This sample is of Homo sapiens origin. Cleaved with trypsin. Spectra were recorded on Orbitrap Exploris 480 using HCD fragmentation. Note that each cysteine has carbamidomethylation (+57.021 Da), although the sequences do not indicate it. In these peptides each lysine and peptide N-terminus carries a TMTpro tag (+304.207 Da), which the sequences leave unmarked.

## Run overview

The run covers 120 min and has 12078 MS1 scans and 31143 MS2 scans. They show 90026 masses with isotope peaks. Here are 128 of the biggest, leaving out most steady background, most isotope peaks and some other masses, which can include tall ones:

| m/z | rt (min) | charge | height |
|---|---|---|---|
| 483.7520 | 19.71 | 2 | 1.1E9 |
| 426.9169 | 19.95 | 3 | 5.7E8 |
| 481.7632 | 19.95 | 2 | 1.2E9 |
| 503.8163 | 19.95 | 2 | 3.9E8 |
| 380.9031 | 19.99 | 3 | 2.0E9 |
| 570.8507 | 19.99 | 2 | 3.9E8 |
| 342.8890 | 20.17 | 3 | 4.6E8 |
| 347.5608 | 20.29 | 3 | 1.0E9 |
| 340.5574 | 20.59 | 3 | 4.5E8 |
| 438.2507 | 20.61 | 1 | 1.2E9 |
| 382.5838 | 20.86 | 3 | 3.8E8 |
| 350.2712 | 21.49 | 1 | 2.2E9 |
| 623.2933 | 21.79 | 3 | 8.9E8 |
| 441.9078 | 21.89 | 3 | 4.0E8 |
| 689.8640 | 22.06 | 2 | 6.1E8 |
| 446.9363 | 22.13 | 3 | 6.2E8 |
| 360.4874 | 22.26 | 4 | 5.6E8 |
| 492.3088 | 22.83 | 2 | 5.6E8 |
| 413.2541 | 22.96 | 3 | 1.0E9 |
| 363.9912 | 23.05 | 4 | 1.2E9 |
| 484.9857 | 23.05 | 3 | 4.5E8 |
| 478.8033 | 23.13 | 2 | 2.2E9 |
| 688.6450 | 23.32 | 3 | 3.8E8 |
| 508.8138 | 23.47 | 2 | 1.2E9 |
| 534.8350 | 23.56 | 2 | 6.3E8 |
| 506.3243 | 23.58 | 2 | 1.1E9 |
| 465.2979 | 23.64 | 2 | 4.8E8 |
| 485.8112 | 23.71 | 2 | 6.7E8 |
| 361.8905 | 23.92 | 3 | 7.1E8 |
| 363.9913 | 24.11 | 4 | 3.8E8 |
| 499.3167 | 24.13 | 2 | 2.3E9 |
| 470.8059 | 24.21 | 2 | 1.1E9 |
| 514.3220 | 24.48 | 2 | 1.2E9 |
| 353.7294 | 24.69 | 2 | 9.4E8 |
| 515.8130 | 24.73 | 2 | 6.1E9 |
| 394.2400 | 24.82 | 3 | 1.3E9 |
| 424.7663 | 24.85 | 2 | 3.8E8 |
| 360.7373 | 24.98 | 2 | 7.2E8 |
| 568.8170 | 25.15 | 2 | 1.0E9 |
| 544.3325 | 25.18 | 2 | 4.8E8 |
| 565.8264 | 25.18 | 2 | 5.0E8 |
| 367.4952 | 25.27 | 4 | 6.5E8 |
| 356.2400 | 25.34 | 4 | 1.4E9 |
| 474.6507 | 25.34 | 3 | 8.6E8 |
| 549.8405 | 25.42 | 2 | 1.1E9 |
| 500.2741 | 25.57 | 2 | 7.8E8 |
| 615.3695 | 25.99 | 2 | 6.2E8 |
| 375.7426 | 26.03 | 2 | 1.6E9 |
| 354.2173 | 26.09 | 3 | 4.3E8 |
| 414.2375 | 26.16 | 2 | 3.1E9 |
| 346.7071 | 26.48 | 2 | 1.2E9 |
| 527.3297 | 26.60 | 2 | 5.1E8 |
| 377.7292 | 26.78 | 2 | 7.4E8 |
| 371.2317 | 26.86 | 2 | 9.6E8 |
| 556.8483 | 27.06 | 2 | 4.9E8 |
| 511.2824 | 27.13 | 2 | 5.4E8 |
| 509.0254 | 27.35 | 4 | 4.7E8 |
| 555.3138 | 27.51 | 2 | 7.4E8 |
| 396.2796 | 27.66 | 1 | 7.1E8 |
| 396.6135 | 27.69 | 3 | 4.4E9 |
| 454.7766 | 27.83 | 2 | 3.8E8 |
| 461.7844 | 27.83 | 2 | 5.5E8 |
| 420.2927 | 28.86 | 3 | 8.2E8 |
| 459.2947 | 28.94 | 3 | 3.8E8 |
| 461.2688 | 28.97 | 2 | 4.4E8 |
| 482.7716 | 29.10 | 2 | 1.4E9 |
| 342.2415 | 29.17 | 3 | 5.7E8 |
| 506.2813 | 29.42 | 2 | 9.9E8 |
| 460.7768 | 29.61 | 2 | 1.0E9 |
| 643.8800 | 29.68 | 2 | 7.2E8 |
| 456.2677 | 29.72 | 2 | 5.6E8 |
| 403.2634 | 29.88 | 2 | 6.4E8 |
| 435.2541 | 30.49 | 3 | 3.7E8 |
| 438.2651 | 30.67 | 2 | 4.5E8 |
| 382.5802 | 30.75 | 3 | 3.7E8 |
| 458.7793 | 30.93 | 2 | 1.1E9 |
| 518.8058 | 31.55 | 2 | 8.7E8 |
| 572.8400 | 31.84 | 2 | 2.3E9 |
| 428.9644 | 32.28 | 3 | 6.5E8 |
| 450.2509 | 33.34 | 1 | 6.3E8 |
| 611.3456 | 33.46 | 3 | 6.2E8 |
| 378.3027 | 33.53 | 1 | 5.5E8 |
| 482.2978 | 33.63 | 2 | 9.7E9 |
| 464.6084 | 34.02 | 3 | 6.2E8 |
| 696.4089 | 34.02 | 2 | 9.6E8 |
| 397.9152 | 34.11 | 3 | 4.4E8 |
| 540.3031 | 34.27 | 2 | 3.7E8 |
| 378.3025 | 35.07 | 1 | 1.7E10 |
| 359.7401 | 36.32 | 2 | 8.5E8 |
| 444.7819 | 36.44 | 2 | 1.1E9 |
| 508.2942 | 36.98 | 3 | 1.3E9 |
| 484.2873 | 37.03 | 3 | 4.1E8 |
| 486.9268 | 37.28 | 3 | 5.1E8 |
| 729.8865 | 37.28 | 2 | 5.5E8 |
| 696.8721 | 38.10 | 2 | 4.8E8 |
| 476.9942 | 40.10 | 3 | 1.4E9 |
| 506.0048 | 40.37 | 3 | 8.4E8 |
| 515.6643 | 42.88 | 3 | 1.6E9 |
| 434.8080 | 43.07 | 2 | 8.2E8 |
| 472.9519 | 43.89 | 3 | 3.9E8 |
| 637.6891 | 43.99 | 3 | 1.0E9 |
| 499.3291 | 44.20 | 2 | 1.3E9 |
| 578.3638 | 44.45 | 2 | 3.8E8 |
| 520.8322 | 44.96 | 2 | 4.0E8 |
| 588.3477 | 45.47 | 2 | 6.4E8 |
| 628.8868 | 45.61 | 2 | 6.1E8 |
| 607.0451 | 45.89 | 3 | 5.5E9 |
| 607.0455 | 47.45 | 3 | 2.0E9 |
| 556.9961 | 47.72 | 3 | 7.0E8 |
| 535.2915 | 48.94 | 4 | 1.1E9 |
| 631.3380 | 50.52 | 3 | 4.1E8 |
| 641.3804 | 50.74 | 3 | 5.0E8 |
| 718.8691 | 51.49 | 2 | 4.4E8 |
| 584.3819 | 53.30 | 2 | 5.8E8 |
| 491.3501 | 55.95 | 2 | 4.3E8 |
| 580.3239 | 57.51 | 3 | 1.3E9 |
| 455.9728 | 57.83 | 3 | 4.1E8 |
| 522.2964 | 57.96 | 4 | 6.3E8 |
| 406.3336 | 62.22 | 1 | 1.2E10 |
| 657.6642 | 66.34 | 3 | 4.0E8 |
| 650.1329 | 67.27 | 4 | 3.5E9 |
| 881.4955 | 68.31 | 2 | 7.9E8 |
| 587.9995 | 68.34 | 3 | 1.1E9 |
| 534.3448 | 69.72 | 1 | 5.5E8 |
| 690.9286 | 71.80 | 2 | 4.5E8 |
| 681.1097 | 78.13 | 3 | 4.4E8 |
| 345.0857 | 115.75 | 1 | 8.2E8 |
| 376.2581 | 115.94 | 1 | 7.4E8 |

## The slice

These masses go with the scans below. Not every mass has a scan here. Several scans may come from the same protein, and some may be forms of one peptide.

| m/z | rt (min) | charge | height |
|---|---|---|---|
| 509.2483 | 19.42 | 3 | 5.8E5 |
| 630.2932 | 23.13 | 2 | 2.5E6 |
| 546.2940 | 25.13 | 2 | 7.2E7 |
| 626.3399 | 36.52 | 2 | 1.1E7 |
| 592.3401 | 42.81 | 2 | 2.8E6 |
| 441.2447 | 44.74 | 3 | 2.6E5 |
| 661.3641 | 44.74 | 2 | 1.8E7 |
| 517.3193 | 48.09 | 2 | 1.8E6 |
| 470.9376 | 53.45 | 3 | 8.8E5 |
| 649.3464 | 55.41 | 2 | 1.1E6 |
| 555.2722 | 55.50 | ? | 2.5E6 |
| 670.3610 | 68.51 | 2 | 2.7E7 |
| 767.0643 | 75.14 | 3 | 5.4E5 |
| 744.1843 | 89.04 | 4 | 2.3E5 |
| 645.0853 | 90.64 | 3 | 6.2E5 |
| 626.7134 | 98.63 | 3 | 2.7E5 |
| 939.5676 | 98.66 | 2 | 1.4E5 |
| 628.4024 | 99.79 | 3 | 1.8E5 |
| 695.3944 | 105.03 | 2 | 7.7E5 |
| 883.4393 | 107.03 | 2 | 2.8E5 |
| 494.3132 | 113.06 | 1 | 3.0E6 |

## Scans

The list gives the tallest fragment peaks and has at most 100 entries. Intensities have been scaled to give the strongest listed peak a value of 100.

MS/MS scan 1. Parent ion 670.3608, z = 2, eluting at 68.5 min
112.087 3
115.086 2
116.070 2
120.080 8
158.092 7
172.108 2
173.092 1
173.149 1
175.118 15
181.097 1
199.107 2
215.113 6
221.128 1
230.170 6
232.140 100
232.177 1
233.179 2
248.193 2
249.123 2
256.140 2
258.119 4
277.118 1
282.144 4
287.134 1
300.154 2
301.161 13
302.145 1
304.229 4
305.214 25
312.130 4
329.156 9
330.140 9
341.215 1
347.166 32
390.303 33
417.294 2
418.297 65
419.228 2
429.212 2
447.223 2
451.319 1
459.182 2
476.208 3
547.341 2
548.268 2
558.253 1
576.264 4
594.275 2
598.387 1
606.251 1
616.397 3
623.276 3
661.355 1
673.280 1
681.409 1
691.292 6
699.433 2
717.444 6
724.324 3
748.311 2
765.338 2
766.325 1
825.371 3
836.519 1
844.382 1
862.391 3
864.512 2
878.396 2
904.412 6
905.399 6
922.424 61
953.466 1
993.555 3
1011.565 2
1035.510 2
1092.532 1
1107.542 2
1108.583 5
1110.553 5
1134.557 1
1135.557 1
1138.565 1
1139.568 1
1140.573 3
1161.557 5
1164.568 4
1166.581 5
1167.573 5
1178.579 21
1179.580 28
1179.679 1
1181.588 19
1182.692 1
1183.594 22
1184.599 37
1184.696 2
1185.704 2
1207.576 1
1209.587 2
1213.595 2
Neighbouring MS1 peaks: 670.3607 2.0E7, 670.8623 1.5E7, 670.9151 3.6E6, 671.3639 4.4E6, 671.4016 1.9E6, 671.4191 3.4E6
Peptide call: IPTTFEN(deam)GR (prob. 99%)
From: Apolipoprotein D (APOD, P05090)
Peak identities: 175.118 [y1] | 232.140 [y2] | 347.166 [y3] | 476.208 [y4] | 623.276 [y5] | 724.324 [y6] | 825.371 [y7] | 922.424 [y8] | 418.297 [b1] | 616.397 [b3] | 717.444 [b4] | 864.512 [b5] | 993.555 [b6] | 1108.583 [b7] | 158.092 [y1-NH3] | 215.113 [y2-NH3] | 329.156 [y3-H2O] | 330.140 [y3-NH3] | 459.182 [y4-NH3] | 606.251 [y5-NH3] | 904.412 [y8-H2O] | 905.399 [y8-NH3] | 598.387 [b3-H2O] | 699.433 [b4-H2O] | 390.303 [a1] | 836.519 [a5] | 661.355 [precursor-H2O++] | 181.097 [int PT-H2O] | 199.107 [int PT] | 221.128 [int TF-CO] | 249.123 [int TF] | 277.118 [int FE] | 282.144 [int PTT-H2O] | 300.154 [int PTT] | 447.223 [int PTTF] | 576.264 [int PTTFE] | 691.292 [int PTTFEN(deam)] | 112.087 [Imm-R-NH3] | 120.080 [Imm-F] | 305.214 [whole tag]

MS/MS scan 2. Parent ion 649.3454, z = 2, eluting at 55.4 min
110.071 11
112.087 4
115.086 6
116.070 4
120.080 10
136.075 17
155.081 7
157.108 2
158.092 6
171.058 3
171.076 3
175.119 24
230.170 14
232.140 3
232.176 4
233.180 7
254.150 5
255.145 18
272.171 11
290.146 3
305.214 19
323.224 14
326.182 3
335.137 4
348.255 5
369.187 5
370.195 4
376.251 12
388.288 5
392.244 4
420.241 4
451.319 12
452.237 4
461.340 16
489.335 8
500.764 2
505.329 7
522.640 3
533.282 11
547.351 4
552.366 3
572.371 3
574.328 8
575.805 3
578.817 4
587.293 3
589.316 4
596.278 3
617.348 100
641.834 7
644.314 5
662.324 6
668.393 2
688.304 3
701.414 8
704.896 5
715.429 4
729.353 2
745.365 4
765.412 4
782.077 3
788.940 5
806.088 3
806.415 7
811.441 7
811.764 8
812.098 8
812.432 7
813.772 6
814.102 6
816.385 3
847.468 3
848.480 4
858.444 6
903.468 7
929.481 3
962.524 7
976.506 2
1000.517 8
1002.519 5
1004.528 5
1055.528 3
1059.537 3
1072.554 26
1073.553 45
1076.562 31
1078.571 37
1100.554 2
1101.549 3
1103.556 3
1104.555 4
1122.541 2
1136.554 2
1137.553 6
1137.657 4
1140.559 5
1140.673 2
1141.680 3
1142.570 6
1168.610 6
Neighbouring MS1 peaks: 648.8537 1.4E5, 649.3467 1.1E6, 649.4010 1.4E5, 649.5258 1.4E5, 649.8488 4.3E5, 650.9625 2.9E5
Peptide call: AIM(ox)EFNPR (prob. 99%)
From: Integrin alpha-M (ITGAM, P11215)
Peak identities: 175.119 [y1] | 272.171 [y2] | 533.282 [y4] | 662.324 [y5] | 376.251 [b1] | 489.335 [b2] | 765.412 [b4] | 157.108 [y1-H2O] | 158.092 [y1-NH3] | 255.145 [y2-NH3] | 369.187 [y3-NH3] | 644.314 [y5-H2O] | 745.365 [y6-CH4SO] | 858.444 [y7-CH4SO] | 572.371 [b3-CH4SO] | 701.414 [b4-CH4SO] | 848.480 [b5-CH4SO] | 962.524 [b6-CH4SO] | 348.255 [a1] | 461.340 [a2] | 617.348 [precursor-CH4SO++] | 112.087 [Imm-R-NH3] | 120.080 [Imm-F] | 305.214 [whole tag]

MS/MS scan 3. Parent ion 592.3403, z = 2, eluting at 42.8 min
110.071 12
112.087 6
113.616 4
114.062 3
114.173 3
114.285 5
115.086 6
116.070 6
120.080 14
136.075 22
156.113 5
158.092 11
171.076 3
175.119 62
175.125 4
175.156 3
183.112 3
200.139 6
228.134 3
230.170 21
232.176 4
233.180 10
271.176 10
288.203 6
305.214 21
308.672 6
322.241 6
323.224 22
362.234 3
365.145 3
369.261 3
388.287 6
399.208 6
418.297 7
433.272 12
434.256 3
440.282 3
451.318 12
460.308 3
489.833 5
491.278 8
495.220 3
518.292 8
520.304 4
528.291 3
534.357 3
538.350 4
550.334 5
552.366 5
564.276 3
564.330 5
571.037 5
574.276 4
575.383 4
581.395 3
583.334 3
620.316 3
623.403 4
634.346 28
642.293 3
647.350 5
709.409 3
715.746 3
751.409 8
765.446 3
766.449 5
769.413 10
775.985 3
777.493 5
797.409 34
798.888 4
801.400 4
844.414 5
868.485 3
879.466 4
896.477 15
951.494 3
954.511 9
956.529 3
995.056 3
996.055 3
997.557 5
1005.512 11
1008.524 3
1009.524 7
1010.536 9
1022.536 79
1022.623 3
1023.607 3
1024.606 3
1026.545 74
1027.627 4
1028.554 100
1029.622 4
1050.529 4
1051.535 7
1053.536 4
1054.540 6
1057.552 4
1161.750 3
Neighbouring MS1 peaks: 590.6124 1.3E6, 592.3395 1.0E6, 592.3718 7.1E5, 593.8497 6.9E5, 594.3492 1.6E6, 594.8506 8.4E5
Peptide call: QSNYVLR (prob. 98%)
From: Angiopoietin-related protein 3 (ANGPTL3, Q9Y5C1)
Peak identities: 175.119 [y1] | 288.203 [y2] | 550.334 [y4] | 751.409 [y6] | 433.272 [b1] | 520.304 [b2] | 634.346 [b3] | 797.409 [b4] | 896.477 [b5] | 158.092 [y1-NH3] | 271.176 [y2-NH3] | 369.261 [y3-H2O] | 647.350 [y5-NH3] | 769.413 [a4] | 868.485 [a5] | 583.334 [precursor-H2O++] | 365.145 [int SNY] | 112.087 [Imm-R-NH3] | 136.075 [Imm-Y] | 305.214 [whole tag]

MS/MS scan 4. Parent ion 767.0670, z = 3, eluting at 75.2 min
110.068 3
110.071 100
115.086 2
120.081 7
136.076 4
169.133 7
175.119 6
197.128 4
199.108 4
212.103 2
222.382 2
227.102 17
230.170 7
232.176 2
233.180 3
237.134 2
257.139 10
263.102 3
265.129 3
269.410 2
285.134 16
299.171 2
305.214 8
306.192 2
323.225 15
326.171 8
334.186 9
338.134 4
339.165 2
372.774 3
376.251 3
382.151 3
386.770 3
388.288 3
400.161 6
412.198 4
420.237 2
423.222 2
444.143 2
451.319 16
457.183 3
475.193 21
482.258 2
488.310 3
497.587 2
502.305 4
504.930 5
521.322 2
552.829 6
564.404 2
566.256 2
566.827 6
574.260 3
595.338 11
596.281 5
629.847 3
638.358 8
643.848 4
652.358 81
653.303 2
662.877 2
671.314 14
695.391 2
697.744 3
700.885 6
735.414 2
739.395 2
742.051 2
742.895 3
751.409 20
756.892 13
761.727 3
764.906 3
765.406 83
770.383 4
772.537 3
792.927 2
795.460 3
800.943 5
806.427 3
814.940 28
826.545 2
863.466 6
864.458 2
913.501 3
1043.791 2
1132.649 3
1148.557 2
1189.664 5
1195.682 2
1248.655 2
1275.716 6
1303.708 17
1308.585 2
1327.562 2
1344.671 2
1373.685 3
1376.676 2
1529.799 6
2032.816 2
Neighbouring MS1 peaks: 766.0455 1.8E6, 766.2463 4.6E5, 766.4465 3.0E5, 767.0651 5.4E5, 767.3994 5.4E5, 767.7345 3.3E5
Peptide call: RVVIACEGNPQ(deam)VPVHFDG (prob. 99%)
From: Ribonuclease 4 (RNASE4, P34096)
Peak identities: 338.134 [y3] | 475.193 [y4] | 574.260 [y5] | 671.314 [y6] | 770.383 [y7] | 772.537 [b4] | 386.770 [b4++] | 502.305 [b6++] | 1132.649 [b7] | 566.827 [b7++] | 1189.664 [b8] | 595.338 [b8++] | 1303.708 [b9] | 652.358 [b9++] | 700.885 [b10++] | 1529.799 [b11] | 765.406 [b11++] | 814.940 [b12++] | 863.466 [b13++] | 457.183 [y4-H2O] | 653.303 [y6-H2O] | 826.545 [b5-NH3] | 643.848 [b9-NH3++] | 756.892 [b11-NH3++] | 806.427 [b12-NH3++] | 1275.716 [a9] | 169.133 [int VP-CO] | 197.128 [int VP] | 199.108 [int PQ(deam)-CO] | 212.103 [int NP] | 227.102 [int PQ(deam)] | 237.134 [int VH] | 257.139 [int HF-CO] | 263.102 [int FD] | 285.134 [int HF] | 326.171 [int PQ(deam)V] | 334.186 [int PVH] | 400.161 [int HFD] | 423.222 [int PQ(deam)VP] | 596.281 [int PVHFD] | 110.071 [Imm-H] | 120.081 [Imm-F] | 305.214 [whole tag]

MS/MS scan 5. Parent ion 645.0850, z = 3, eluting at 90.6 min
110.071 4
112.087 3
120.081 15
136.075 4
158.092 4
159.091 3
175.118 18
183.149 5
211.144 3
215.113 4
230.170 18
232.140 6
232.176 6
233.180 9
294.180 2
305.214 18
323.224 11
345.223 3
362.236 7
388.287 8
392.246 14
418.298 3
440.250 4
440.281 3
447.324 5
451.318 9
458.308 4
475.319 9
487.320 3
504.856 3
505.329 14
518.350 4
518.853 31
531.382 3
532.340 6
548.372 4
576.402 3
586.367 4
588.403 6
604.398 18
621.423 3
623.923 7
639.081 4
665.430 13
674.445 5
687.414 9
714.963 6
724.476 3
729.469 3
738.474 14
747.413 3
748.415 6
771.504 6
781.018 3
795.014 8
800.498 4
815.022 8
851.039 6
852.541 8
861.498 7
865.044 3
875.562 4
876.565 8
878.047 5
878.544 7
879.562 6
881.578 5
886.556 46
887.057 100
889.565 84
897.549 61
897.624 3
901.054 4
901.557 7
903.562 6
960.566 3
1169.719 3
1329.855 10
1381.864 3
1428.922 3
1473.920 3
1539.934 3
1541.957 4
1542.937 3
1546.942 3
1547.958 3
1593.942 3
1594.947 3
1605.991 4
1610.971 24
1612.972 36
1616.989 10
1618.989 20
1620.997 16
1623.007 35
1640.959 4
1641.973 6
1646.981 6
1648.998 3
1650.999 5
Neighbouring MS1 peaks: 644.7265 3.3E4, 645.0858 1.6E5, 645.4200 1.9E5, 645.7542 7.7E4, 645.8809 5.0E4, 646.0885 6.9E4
Peptide call: SLVKPITQLLGR (prob. 99%)
From: Integrin alpha-M (ITGAM, P11215)
Peak identities: 175.118 [y1] | 232.140 [y2] | 345.223 [y3] | 458.308 [y4] | 586.367 [y5] | 687.414 [y6] | 800.498 [y7] | 897.549 [y8] | 1329.855 [y9] | 665.430 [y9++] | 1428.922 [y10] | 714.963 [y10++] | 771.504 [y11++] | 392.246 [b1] | 505.329 [b2] | 604.398 [b3] | 518.853 [b4++] | 623.923 [b6++] | 674.445 [b7++] | 738.474 [b8++] | 795.014 [b9++] | 158.092 [y1-NH3] | 215.113 [y2-NH3] | 487.320 [b2-H2O] | 729.469 [b8-H2O++] | 576.402 [a3] | 639.081 [precursor-H2O+++] | 440.250 [int PITQ] | 112.087 [Imm-R-NH3] | 305.214 [whole tag]

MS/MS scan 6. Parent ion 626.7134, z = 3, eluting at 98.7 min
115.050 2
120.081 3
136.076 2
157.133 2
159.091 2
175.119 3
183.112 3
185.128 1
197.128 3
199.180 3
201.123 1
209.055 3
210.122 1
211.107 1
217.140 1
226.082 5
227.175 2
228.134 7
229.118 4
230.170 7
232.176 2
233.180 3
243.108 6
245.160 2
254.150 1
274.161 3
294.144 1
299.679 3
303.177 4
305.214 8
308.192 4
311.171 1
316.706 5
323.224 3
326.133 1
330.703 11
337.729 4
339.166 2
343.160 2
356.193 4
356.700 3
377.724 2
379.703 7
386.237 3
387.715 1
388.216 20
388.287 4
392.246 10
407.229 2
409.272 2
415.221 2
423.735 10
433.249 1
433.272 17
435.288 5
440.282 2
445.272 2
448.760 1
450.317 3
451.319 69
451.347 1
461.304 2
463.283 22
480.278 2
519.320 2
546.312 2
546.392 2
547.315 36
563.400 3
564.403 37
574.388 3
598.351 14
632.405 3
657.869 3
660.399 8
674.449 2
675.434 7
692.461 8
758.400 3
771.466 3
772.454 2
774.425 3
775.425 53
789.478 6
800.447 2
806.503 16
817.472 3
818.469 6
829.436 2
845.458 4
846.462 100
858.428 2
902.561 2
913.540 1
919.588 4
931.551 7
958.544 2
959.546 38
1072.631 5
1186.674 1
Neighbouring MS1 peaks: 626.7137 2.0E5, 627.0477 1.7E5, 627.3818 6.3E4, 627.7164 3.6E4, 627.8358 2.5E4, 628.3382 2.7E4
Peptide call: QNLDALLNQLK (prob. 99%)
From: Cytoplasmic dynein 1 heavy chain 1 (DYNC1H1, Q14204)
Peak identities: 451.319 [y1] | 564.403 [y2] | 692.461 [y3] | 806.503 [y4] | 919.588 [y5] | 433.272 [b1] | 547.315 [b2] | 660.399 [b3] | 775.425 [b4] | 846.462 [b5] | 959.546 [b6] | 1072.631 [b7] | 1186.674 [b8] | 546.392 [y2-H2O] | 674.449 [y3-H2O] | 675.434 [y3-NH3] | 789.478 [y4-NH3] | 902.561 [y5-NH3] | 758.400 [b4-NH3] | 829.436 [b5-NH3] | 519.320 [a2] | 632.405 [a3] | 818.469 [a5] | 931.551 [a6] | 157.133 [int AL-CO] | 185.128 [int AL] | 199.180 [int LL-CO] | 201.123 [int LD-CO] | 227.175 [int LL] | 228.134 [int NL] | 229.118 [int LD] | 243.108 [int NQ] | 343.160 [int NLD] | 356.193 [int LNQ] | 305.214 [whole tag]

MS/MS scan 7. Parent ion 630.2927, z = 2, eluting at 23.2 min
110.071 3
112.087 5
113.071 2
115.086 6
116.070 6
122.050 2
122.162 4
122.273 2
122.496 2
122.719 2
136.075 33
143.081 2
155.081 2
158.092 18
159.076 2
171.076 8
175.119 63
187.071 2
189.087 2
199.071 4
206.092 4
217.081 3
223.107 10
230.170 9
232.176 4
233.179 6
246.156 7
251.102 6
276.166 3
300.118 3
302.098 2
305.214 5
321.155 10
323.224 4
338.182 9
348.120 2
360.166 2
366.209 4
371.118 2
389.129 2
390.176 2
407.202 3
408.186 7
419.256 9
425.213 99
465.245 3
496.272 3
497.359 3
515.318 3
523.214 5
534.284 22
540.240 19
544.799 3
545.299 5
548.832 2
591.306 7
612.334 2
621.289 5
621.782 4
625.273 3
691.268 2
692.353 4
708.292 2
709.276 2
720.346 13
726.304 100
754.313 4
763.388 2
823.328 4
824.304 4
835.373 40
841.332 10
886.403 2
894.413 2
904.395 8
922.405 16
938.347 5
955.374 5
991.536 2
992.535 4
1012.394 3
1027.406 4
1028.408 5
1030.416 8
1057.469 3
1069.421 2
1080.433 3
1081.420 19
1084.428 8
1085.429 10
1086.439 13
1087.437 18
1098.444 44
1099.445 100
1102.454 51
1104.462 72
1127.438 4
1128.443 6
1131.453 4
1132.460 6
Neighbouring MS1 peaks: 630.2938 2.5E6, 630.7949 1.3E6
Peptide call: NDGEDSYR (prob. 99%)
From: Integrin alpha-M (ITGAM, P11215)
Peak identities: 175.119 [y1] | 338.182 [y2] | 425.213 [y3] | 540.240 [y4] | 726.304 [y6] | 841.332 [y7] | 419.256 [b1] | 534.284 [b2] | 591.306 [b3] | 720.346 [b4] | 835.373 [b5] | 922.405 [b6] | 158.092 [y1-NH3] | 321.155 [y2-NH3] | 407.202 [y3-H2O] | 408.186 [y3-NH3] | 523.214 [y4-NH3] | 708.292 [y6-H2O] | 709.276 [y6-NH3] | 823.328 [y7-H2O] | 824.304 [y7-NH3] | 904.395 [b6-H2O] | 692.353 [a4] | 894.413 [a6] | 621.289 [precursor-H2O++] | 621.782 [precursor-NH3++] | 159.076 [int GE-CO] | 187.071 [int GE] | 223.107 [int SY-CO] | 251.102 [int SY] | 302.098 [int DGE] | 389.129 [int GEDS] | 112.087 [Imm-R-NH3] | 136.075 [Imm-Y] | 305.214 [whole tag]

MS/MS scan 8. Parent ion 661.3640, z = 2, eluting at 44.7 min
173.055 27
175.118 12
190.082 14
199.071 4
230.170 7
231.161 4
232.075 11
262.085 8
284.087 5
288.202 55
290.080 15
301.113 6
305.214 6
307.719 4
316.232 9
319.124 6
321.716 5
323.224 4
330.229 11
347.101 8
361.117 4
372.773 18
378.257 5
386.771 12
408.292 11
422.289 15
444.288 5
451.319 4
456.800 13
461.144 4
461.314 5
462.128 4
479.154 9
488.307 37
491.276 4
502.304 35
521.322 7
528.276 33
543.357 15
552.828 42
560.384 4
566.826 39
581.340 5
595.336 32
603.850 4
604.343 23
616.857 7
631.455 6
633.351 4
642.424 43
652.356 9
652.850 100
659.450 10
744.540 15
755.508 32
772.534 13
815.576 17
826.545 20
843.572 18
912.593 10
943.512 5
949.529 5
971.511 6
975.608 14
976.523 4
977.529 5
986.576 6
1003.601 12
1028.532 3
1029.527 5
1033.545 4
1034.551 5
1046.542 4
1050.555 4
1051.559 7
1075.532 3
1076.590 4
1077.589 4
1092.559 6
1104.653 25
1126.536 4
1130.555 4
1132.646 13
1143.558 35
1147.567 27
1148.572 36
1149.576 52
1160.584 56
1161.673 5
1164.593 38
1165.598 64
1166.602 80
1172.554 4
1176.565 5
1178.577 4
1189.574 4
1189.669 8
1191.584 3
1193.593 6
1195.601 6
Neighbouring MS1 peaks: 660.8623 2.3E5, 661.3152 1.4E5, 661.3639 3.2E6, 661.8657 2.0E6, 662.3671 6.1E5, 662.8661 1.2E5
Compared with scan 4, the neutral mass is about 977.47 Da lighter. Recurring here: that scan's b4, b4++, b6++, b7, b7++, b8 and b8++.
Peptide call: RVVIACEGN (prob. 99%)
From: Ribonuclease 4 (RNASE4, P34096)
Peak identities: 190.082 [y2] | 319.124 [y3] | 479.154 [y4] | 461.314 [b1] | 560.384 [b2] | 659.450 [b3] | 772.534 [b4] | 386.771 [b4++] | 843.572 [b5] | 422.289 [b5++] | 1003.601 [b6] | 502.304 [b6++] | 1132.646 [b7] | 566.826 [b7++] | 1189.669 [b8] | 595.336 [b8++] | 173.055 [y2-NH3] | 301.113 [y3-H2O] | 461.144 [y4-H2O] | 462.128 [y4-NH3] | 543.357 [b2-NH3] | 642.424 [b3-NH3] | 755.508 [b4-NH3] | 378.257 [b4-NH3++] | 826.545 [b5-NH3] | 986.576 [b6-NH3] | 631.455 [a3] | 744.540 [a4] | 815.576 [a5] | 975.608 [a6] | 1104.653 [a7] | 1161.673 [a8] | 652.356 [precursor-H2O++] | 652.850 [precursor-NH3++] | 347.101 [int CEG] | 361.117 [int ACE] | 305.214 [whole tag]

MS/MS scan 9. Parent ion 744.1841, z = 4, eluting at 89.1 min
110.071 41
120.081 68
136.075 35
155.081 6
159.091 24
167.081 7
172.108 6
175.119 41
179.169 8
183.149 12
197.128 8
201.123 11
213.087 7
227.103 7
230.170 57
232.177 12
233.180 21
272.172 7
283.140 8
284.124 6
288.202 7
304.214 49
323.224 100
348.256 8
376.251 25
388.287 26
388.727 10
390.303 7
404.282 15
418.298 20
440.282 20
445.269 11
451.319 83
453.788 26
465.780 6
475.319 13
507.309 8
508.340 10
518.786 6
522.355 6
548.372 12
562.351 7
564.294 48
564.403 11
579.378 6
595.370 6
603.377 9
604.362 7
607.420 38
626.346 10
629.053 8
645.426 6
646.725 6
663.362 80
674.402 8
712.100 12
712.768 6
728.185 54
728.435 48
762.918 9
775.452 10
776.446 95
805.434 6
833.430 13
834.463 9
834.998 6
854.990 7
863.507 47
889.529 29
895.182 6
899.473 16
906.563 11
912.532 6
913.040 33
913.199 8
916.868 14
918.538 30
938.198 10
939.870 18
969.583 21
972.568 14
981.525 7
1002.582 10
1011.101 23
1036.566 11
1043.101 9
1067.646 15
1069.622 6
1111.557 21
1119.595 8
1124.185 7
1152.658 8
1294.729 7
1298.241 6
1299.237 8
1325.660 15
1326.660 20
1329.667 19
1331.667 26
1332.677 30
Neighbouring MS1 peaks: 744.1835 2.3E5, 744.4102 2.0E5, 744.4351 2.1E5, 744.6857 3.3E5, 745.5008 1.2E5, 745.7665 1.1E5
Peptide call: GSDVIIM(ox)LVGNKTDLADKR (prob. 99%)
From: Ras-related protein Rab-6A (RAB6A, P20340) (or a close relative)
Peak identities: 175.119 [y1] | 607.420 [y2] | 304.214 [y2++] | 906.563 [y5] | 453.788 [y5++] | 834.998 [y9++] | 863.507 [y10++] | 913.040 [y11++] | 969.583 [y12++] | 646.725 [y12+++] | 1043.101 [y13++] | 564.294 [b3] | 663.362 [b4] | 776.446 [b5] | 889.529 [b6] | 1036.566 [b7] | 854.990 [y10-NH3++] | 1011.101 [y13-CH4SO++] | 1298.241 [y18-NH3++] | 972.568 [b7-CH4SO] | 728.185 [precursor-CH4SO++++] | 728.435 [precursor-CH4SO++++ isotope]

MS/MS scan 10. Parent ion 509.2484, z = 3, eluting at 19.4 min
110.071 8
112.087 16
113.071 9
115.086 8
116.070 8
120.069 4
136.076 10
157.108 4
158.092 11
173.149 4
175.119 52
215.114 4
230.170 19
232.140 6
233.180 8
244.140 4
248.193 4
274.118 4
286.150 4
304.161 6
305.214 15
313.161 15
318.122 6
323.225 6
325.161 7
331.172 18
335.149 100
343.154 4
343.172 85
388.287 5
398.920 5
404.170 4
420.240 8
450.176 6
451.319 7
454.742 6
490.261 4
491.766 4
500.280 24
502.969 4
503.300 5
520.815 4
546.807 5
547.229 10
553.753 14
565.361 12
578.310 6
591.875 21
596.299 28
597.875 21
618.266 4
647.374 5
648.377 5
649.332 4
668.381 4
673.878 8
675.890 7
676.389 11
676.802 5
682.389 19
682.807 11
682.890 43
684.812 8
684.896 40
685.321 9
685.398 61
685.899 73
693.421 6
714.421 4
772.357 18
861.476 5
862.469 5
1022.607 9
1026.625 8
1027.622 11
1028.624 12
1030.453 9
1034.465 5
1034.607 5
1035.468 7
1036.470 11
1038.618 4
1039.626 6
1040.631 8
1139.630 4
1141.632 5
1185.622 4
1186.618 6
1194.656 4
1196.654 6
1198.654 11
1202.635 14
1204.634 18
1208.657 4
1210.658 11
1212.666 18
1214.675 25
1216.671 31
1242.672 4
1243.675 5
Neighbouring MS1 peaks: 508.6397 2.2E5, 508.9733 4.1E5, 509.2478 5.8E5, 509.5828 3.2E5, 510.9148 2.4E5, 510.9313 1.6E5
Peptide call: DTGSSRAPN(deam)CR (prob. 99%)
From: Ribonuclease 4 (RNASE4, P34096)
Peak identities: 175.119 [y1] | 335.149 [y2] | 450.176 [y3] | 547.229 [y4] | 274.118 [y4++] | 618.266 [y5] | 553.753 [y10++] | 420.240 [b1] | 578.310 [b3] | 454.742 [b6++] | 490.261 [b7++] | 596.299 [b9++] | 157.108 [y1-H2O] | 158.092 [y1-NH3] | 318.122 [y2-NH3] | 313.161 [int SSR-H2O] | 331.172 [int SSR] | 112.087 [Imm-R-NH3] | 305.214 [whole tag]

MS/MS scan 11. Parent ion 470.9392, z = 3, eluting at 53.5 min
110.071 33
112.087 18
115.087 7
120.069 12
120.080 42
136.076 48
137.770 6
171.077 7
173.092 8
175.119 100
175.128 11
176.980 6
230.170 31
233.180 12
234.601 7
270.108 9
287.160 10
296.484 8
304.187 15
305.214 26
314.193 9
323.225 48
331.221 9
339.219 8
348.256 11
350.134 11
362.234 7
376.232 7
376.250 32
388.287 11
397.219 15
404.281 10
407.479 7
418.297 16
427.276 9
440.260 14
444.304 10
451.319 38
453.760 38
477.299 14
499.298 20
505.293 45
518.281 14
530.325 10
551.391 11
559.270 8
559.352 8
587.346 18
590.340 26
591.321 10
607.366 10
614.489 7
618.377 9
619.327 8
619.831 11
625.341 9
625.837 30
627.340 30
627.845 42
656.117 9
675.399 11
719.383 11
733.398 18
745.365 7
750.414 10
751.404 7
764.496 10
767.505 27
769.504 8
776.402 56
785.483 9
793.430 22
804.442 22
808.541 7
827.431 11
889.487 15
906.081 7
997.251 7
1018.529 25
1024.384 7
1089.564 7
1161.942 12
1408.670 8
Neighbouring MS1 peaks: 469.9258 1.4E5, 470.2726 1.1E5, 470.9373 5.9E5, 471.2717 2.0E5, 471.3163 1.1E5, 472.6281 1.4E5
Peptide call: AELGEYIRR (prob. 99%)
From: Cytoplasmic dynein 1 heavy chain 1 (DYNC1H1, Q14204)
Peak identities: 175.119 [y1] | 331.221 [y2] | 444.304 [y3] | 607.366 [y4] | 304.187 [y4++] | 793.430 [y6] | 397.219 [y6++] | 453.760 [y7++] | 518.281 [y8++] | 376.250 [b1] | 505.293 [b2] | 618.377 [b3] | 675.399 [b4] | 804.442 [b5] | 314.193 [y2-NH3] | 427.276 [y3-NH3] | 590.340 [y4-NH3] | 719.383 [y5-NH3] | 776.402 [y6-NH3] | 889.487 [y7-NH3] | 1018.529 [y8-NH3] | 348.256 [a1] | 477.299 [a2] | 350.134 [int GEY] | 112.087 [Imm-R-NH3] | 136.076 [Imm-Y] | 305.214 [whole tag]

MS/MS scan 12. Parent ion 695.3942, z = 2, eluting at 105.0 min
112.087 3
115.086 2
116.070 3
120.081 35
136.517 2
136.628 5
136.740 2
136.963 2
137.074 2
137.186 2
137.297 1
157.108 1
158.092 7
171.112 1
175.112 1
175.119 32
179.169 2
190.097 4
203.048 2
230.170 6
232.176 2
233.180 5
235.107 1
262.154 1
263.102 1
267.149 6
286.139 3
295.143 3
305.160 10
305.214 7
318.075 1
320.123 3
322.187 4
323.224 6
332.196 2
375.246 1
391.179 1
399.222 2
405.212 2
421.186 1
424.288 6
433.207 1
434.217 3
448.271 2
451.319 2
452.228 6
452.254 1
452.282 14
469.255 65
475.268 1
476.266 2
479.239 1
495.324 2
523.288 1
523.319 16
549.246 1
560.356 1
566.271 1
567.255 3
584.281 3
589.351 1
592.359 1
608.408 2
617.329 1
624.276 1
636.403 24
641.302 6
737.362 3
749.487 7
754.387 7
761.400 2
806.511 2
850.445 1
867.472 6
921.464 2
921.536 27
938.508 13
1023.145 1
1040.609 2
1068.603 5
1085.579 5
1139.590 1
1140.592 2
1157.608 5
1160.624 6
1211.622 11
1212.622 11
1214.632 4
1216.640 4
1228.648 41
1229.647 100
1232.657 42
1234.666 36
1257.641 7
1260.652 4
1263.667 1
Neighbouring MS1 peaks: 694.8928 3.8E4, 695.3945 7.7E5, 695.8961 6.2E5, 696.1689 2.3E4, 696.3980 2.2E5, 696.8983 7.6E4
Peptide call: FALLGDFFR (prob. 99%)
From: Cathelicidin antimicrobial peptide (CAMP, P49913)
Peak identities: 175.119 [y1] | 322.187 [y2] | 469.255 [y3] | 584.281 [y4] | 641.302 [y5] | 754.387 [y6] | 867.472 [y7] | 938.508 [y8] | 452.282 [b1] | 523.319 [b2] | 636.403 [b3] | 749.487 [b4] | 806.511 [b5] | 921.536 [b6] | 1068.603 [b7] | 157.108 [y1-H2O] | 158.092 [y1-NH3] | 305.160 [y2-NH3] | 452.228 [y3-NH3] | 566.271 [y4-H2O] | 567.255 [y4-NH3] | 624.276 [y5-NH3] | 737.362 [y6-NH3] | 850.445 [y7-NH3] | 424.288 [a1] | 495.324 [a2] | 608.408 [a3] | 1040.609 [a7] | 171.112 [int LG] | 235.107 [int DF-CO] | 263.102 [int DF] | 267.149 [int FF-CO] | 286.139 [int LGD] | 295.143 [int FF] | 320.123 [int GDF] | 399.222 [int LLGD] | 433.207 [int LGDF] | 112.087 [Imm-R-NH3] | 120.081 [Imm-F] | 305.214 [whole tag]

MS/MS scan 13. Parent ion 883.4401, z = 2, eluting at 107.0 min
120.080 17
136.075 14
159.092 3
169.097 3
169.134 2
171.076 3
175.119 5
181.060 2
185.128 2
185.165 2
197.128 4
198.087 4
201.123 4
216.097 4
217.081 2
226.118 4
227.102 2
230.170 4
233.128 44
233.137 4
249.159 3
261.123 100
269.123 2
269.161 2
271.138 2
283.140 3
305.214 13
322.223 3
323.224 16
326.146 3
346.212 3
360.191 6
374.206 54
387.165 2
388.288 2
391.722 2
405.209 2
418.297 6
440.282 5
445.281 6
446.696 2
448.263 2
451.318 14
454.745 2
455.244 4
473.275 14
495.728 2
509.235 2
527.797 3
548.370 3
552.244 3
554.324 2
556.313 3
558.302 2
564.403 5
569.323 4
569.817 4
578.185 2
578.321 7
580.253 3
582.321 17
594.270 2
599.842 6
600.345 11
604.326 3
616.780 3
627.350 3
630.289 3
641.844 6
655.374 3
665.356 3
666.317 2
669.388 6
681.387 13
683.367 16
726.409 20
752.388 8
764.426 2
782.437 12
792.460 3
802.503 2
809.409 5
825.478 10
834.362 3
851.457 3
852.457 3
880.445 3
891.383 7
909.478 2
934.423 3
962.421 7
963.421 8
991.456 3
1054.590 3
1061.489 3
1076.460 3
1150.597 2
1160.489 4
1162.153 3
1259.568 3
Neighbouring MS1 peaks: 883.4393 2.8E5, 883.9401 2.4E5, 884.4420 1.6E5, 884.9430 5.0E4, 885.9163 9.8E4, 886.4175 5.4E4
Peptide call: unassigned

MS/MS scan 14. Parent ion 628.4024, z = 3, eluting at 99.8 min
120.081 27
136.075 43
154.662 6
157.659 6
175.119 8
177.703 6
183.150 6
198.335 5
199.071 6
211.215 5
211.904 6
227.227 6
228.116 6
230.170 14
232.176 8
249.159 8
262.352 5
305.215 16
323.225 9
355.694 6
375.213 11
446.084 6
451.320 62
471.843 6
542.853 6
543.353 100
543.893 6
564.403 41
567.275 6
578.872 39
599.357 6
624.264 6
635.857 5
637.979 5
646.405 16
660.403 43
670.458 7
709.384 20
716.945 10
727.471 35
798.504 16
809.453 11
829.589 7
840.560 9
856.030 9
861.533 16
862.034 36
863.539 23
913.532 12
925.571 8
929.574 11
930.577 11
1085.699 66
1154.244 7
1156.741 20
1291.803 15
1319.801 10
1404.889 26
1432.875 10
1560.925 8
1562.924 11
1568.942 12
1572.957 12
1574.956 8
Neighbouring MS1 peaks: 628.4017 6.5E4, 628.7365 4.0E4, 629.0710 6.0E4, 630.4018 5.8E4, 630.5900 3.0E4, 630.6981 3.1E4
Peptide call: RILGLLDAYLK (prob. 98%)
From: Elongation factor 1-gamma (EEF1G, P26641)
Peak identities: 451.320 [y1] | 564.403 [y2] | 727.471 [y3] | 798.504 [y4] | 913.532 [y5] | 1085.699 [b7] | 543.353 [b7++] | 1156.741 [b8] | 578.872 [b8++] | 1319.801 [b9] | 660.403 [b9++] | 1432.875 [b10] | 716.945 [b10++] | 1291.803 [y9-H2O] | 646.405 [y9-H2O++] | 1404.889 [y10-H2O] | 670.458 [b3-NH3] | 840.560 [b5-NH3] | 136.075 [Imm-Y] | 305.215 [whole tag]

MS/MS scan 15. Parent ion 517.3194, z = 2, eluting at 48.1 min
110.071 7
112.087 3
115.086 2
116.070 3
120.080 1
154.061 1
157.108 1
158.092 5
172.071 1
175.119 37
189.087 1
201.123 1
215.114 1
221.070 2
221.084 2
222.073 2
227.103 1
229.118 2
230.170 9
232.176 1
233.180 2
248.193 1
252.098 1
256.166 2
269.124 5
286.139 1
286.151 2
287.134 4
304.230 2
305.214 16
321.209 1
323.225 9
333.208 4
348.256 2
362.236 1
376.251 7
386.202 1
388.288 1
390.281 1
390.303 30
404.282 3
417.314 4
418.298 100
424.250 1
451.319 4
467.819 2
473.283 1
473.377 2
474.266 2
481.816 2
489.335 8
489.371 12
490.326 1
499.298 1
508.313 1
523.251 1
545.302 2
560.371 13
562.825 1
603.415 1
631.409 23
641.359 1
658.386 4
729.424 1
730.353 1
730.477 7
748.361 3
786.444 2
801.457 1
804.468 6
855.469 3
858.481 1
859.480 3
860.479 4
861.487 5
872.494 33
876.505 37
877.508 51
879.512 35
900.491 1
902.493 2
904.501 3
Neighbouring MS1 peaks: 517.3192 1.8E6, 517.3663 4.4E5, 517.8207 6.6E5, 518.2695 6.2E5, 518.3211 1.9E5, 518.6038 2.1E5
Peptide call: ALAAVER (prob. 99%)
From: Gap junction alpha-4 protein (GJA4, P35212)
Peak identities: 175.119 [y1] | 474.266 [y4] | 545.302 [y5] | 658.386 [y6] | 376.251 [b1] | 489.335 [b2] | 560.371 [b3] | 631.409 [b4] | 730.477 [b5] | 157.108 [y1-H2O] | 158.092 [y1-NH3] | 286.151 [y2-H2O] | 287.134 [y2-NH3] | 386.202 [y3-NH3] | 641.359 [y6-NH3] | 348.256 [a1] | 603.415 [a4] | 508.313 [precursor-H2O++] | 256.166 [int LAA] | 112.087 [Imm-R-NH3] | 305.214 [whole tag]

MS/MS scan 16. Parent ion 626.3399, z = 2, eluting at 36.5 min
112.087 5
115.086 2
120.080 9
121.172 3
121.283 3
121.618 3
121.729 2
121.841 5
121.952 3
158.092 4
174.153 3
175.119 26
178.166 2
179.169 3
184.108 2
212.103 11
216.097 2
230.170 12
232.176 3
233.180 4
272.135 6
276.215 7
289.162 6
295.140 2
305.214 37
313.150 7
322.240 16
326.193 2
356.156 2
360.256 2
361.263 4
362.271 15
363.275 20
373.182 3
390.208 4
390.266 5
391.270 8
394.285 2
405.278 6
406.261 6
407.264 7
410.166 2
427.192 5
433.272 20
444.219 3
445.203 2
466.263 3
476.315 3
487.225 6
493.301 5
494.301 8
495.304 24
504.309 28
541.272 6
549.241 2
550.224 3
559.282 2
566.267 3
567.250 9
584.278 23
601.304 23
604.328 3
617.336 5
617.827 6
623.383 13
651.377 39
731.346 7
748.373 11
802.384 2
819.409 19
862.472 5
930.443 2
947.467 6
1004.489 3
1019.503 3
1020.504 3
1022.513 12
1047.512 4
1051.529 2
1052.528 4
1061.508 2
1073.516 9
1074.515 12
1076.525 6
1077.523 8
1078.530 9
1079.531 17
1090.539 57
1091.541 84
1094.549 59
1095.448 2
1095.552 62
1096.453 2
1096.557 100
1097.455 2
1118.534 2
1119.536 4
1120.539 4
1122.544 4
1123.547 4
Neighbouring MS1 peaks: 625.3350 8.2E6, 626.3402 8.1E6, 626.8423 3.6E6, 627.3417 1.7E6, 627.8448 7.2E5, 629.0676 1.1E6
Peptide call: QAFPNTNR (prob. 99%)
From: Elongation factor 1-gamma (EEF1G, P26641)
Peak identities: 175.119 [y1] | 289.162 [y2] | 390.208 [y3] | 601.304 [y5] | 748.373 [y6] | 819.409 [y7] | 433.272 [b1] | 504.309 [b2] | 651.377 [b3] | 862.472 [b5] | 158.092 [y1-NH3] | 272.135 [y2-NH3] | 373.182 [y3-NH3] | 487.225 [y4-NH3] | 584.278 [y5-NH3] | 731.346 [y6-NH3] | 802.384 [y7-NH3] | 405.278 [a1] | 476.315 [a2] | 623.383 [a3] | 617.336 [precursor-H2O++] | 617.827 [precursor-NH3++] | 295.140 [int PNT-H2O] | 313.150 [int PNT] | 427.192 [int PNTN] | 112.087 [Imm-R-NH3] | 120.080 [Imm-F] | 305.214 [whole tag]

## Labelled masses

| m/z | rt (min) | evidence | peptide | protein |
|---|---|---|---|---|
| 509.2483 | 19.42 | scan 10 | DTGSSRAPN(deam)CR | RNASE4 |
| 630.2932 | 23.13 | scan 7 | NDGEDSYR | ITGAM |
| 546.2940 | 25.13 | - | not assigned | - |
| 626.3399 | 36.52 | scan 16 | QAFPNTNR | EEF1G |
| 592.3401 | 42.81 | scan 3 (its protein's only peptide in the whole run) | QSNYVLR | ANGPTL3 (rests on one peptide) |
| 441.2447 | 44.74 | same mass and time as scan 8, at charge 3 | RVVIACEGN | RNASE4 |
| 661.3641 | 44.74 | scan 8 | RVVIACEGN | RNASE4 |
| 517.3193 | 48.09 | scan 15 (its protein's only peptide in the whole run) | ALAAVER | GJA4 (rests on one peptide) |
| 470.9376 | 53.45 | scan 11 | AELGEYIRR | DYNC1H1 |
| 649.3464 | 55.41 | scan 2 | AIM(ox)EFNPR | ITGAM |
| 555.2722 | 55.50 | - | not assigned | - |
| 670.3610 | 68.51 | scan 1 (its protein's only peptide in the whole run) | IPTTFEN(deam)GR | APOD (rests on one peptide) |
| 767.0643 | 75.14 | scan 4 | RVVIACEGNPQ(deam)VPVHFDG | RNASE4 |
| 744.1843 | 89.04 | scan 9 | GSDVIIM(ox)LVGNKTDLADKR | RAB6A (or a close relative) |
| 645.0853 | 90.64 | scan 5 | SLVKPITQLLGR | ITGAM |
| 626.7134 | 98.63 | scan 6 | QNLDALLNQLK | DYNC1H1 |
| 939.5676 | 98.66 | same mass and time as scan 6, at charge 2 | QNLDALLNQLK | DYNC1H1 |
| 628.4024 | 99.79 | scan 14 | RILGLLDAYLK | EEF1G |
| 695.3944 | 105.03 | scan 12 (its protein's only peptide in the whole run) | FALLGDFFR | CAMP (rests on one peptide) |
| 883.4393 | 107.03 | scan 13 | not assigned | - |
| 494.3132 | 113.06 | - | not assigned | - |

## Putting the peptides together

- Scans 2, 5 and 7: 3 peptides of Integrin alpha-M (ITGAM, P11215). These scans cover residues 213-224, 622-629 and 808-815 of its 1152 residues.
- Scans 4, 8 and 10: 3 peptides of Ribonuclease 4 (RNASE4, P34096). These scans cover residues 111-121 and 130-147 of its 147 residues.
- Scans 6 and 11: 2 peptides of Cytoplasmic dynein 1 heavy chain 1 (DYNC1H1, Q14204). These scans cover residues 1361-1371 and 2512-2520 of its 4646 residues.
- Scans 14 and 16: 2 peptides of Elongation factor 1-gamma (EEF1G, P26641). These scans cover residues 137-147 and 182-189 of its 437 residues.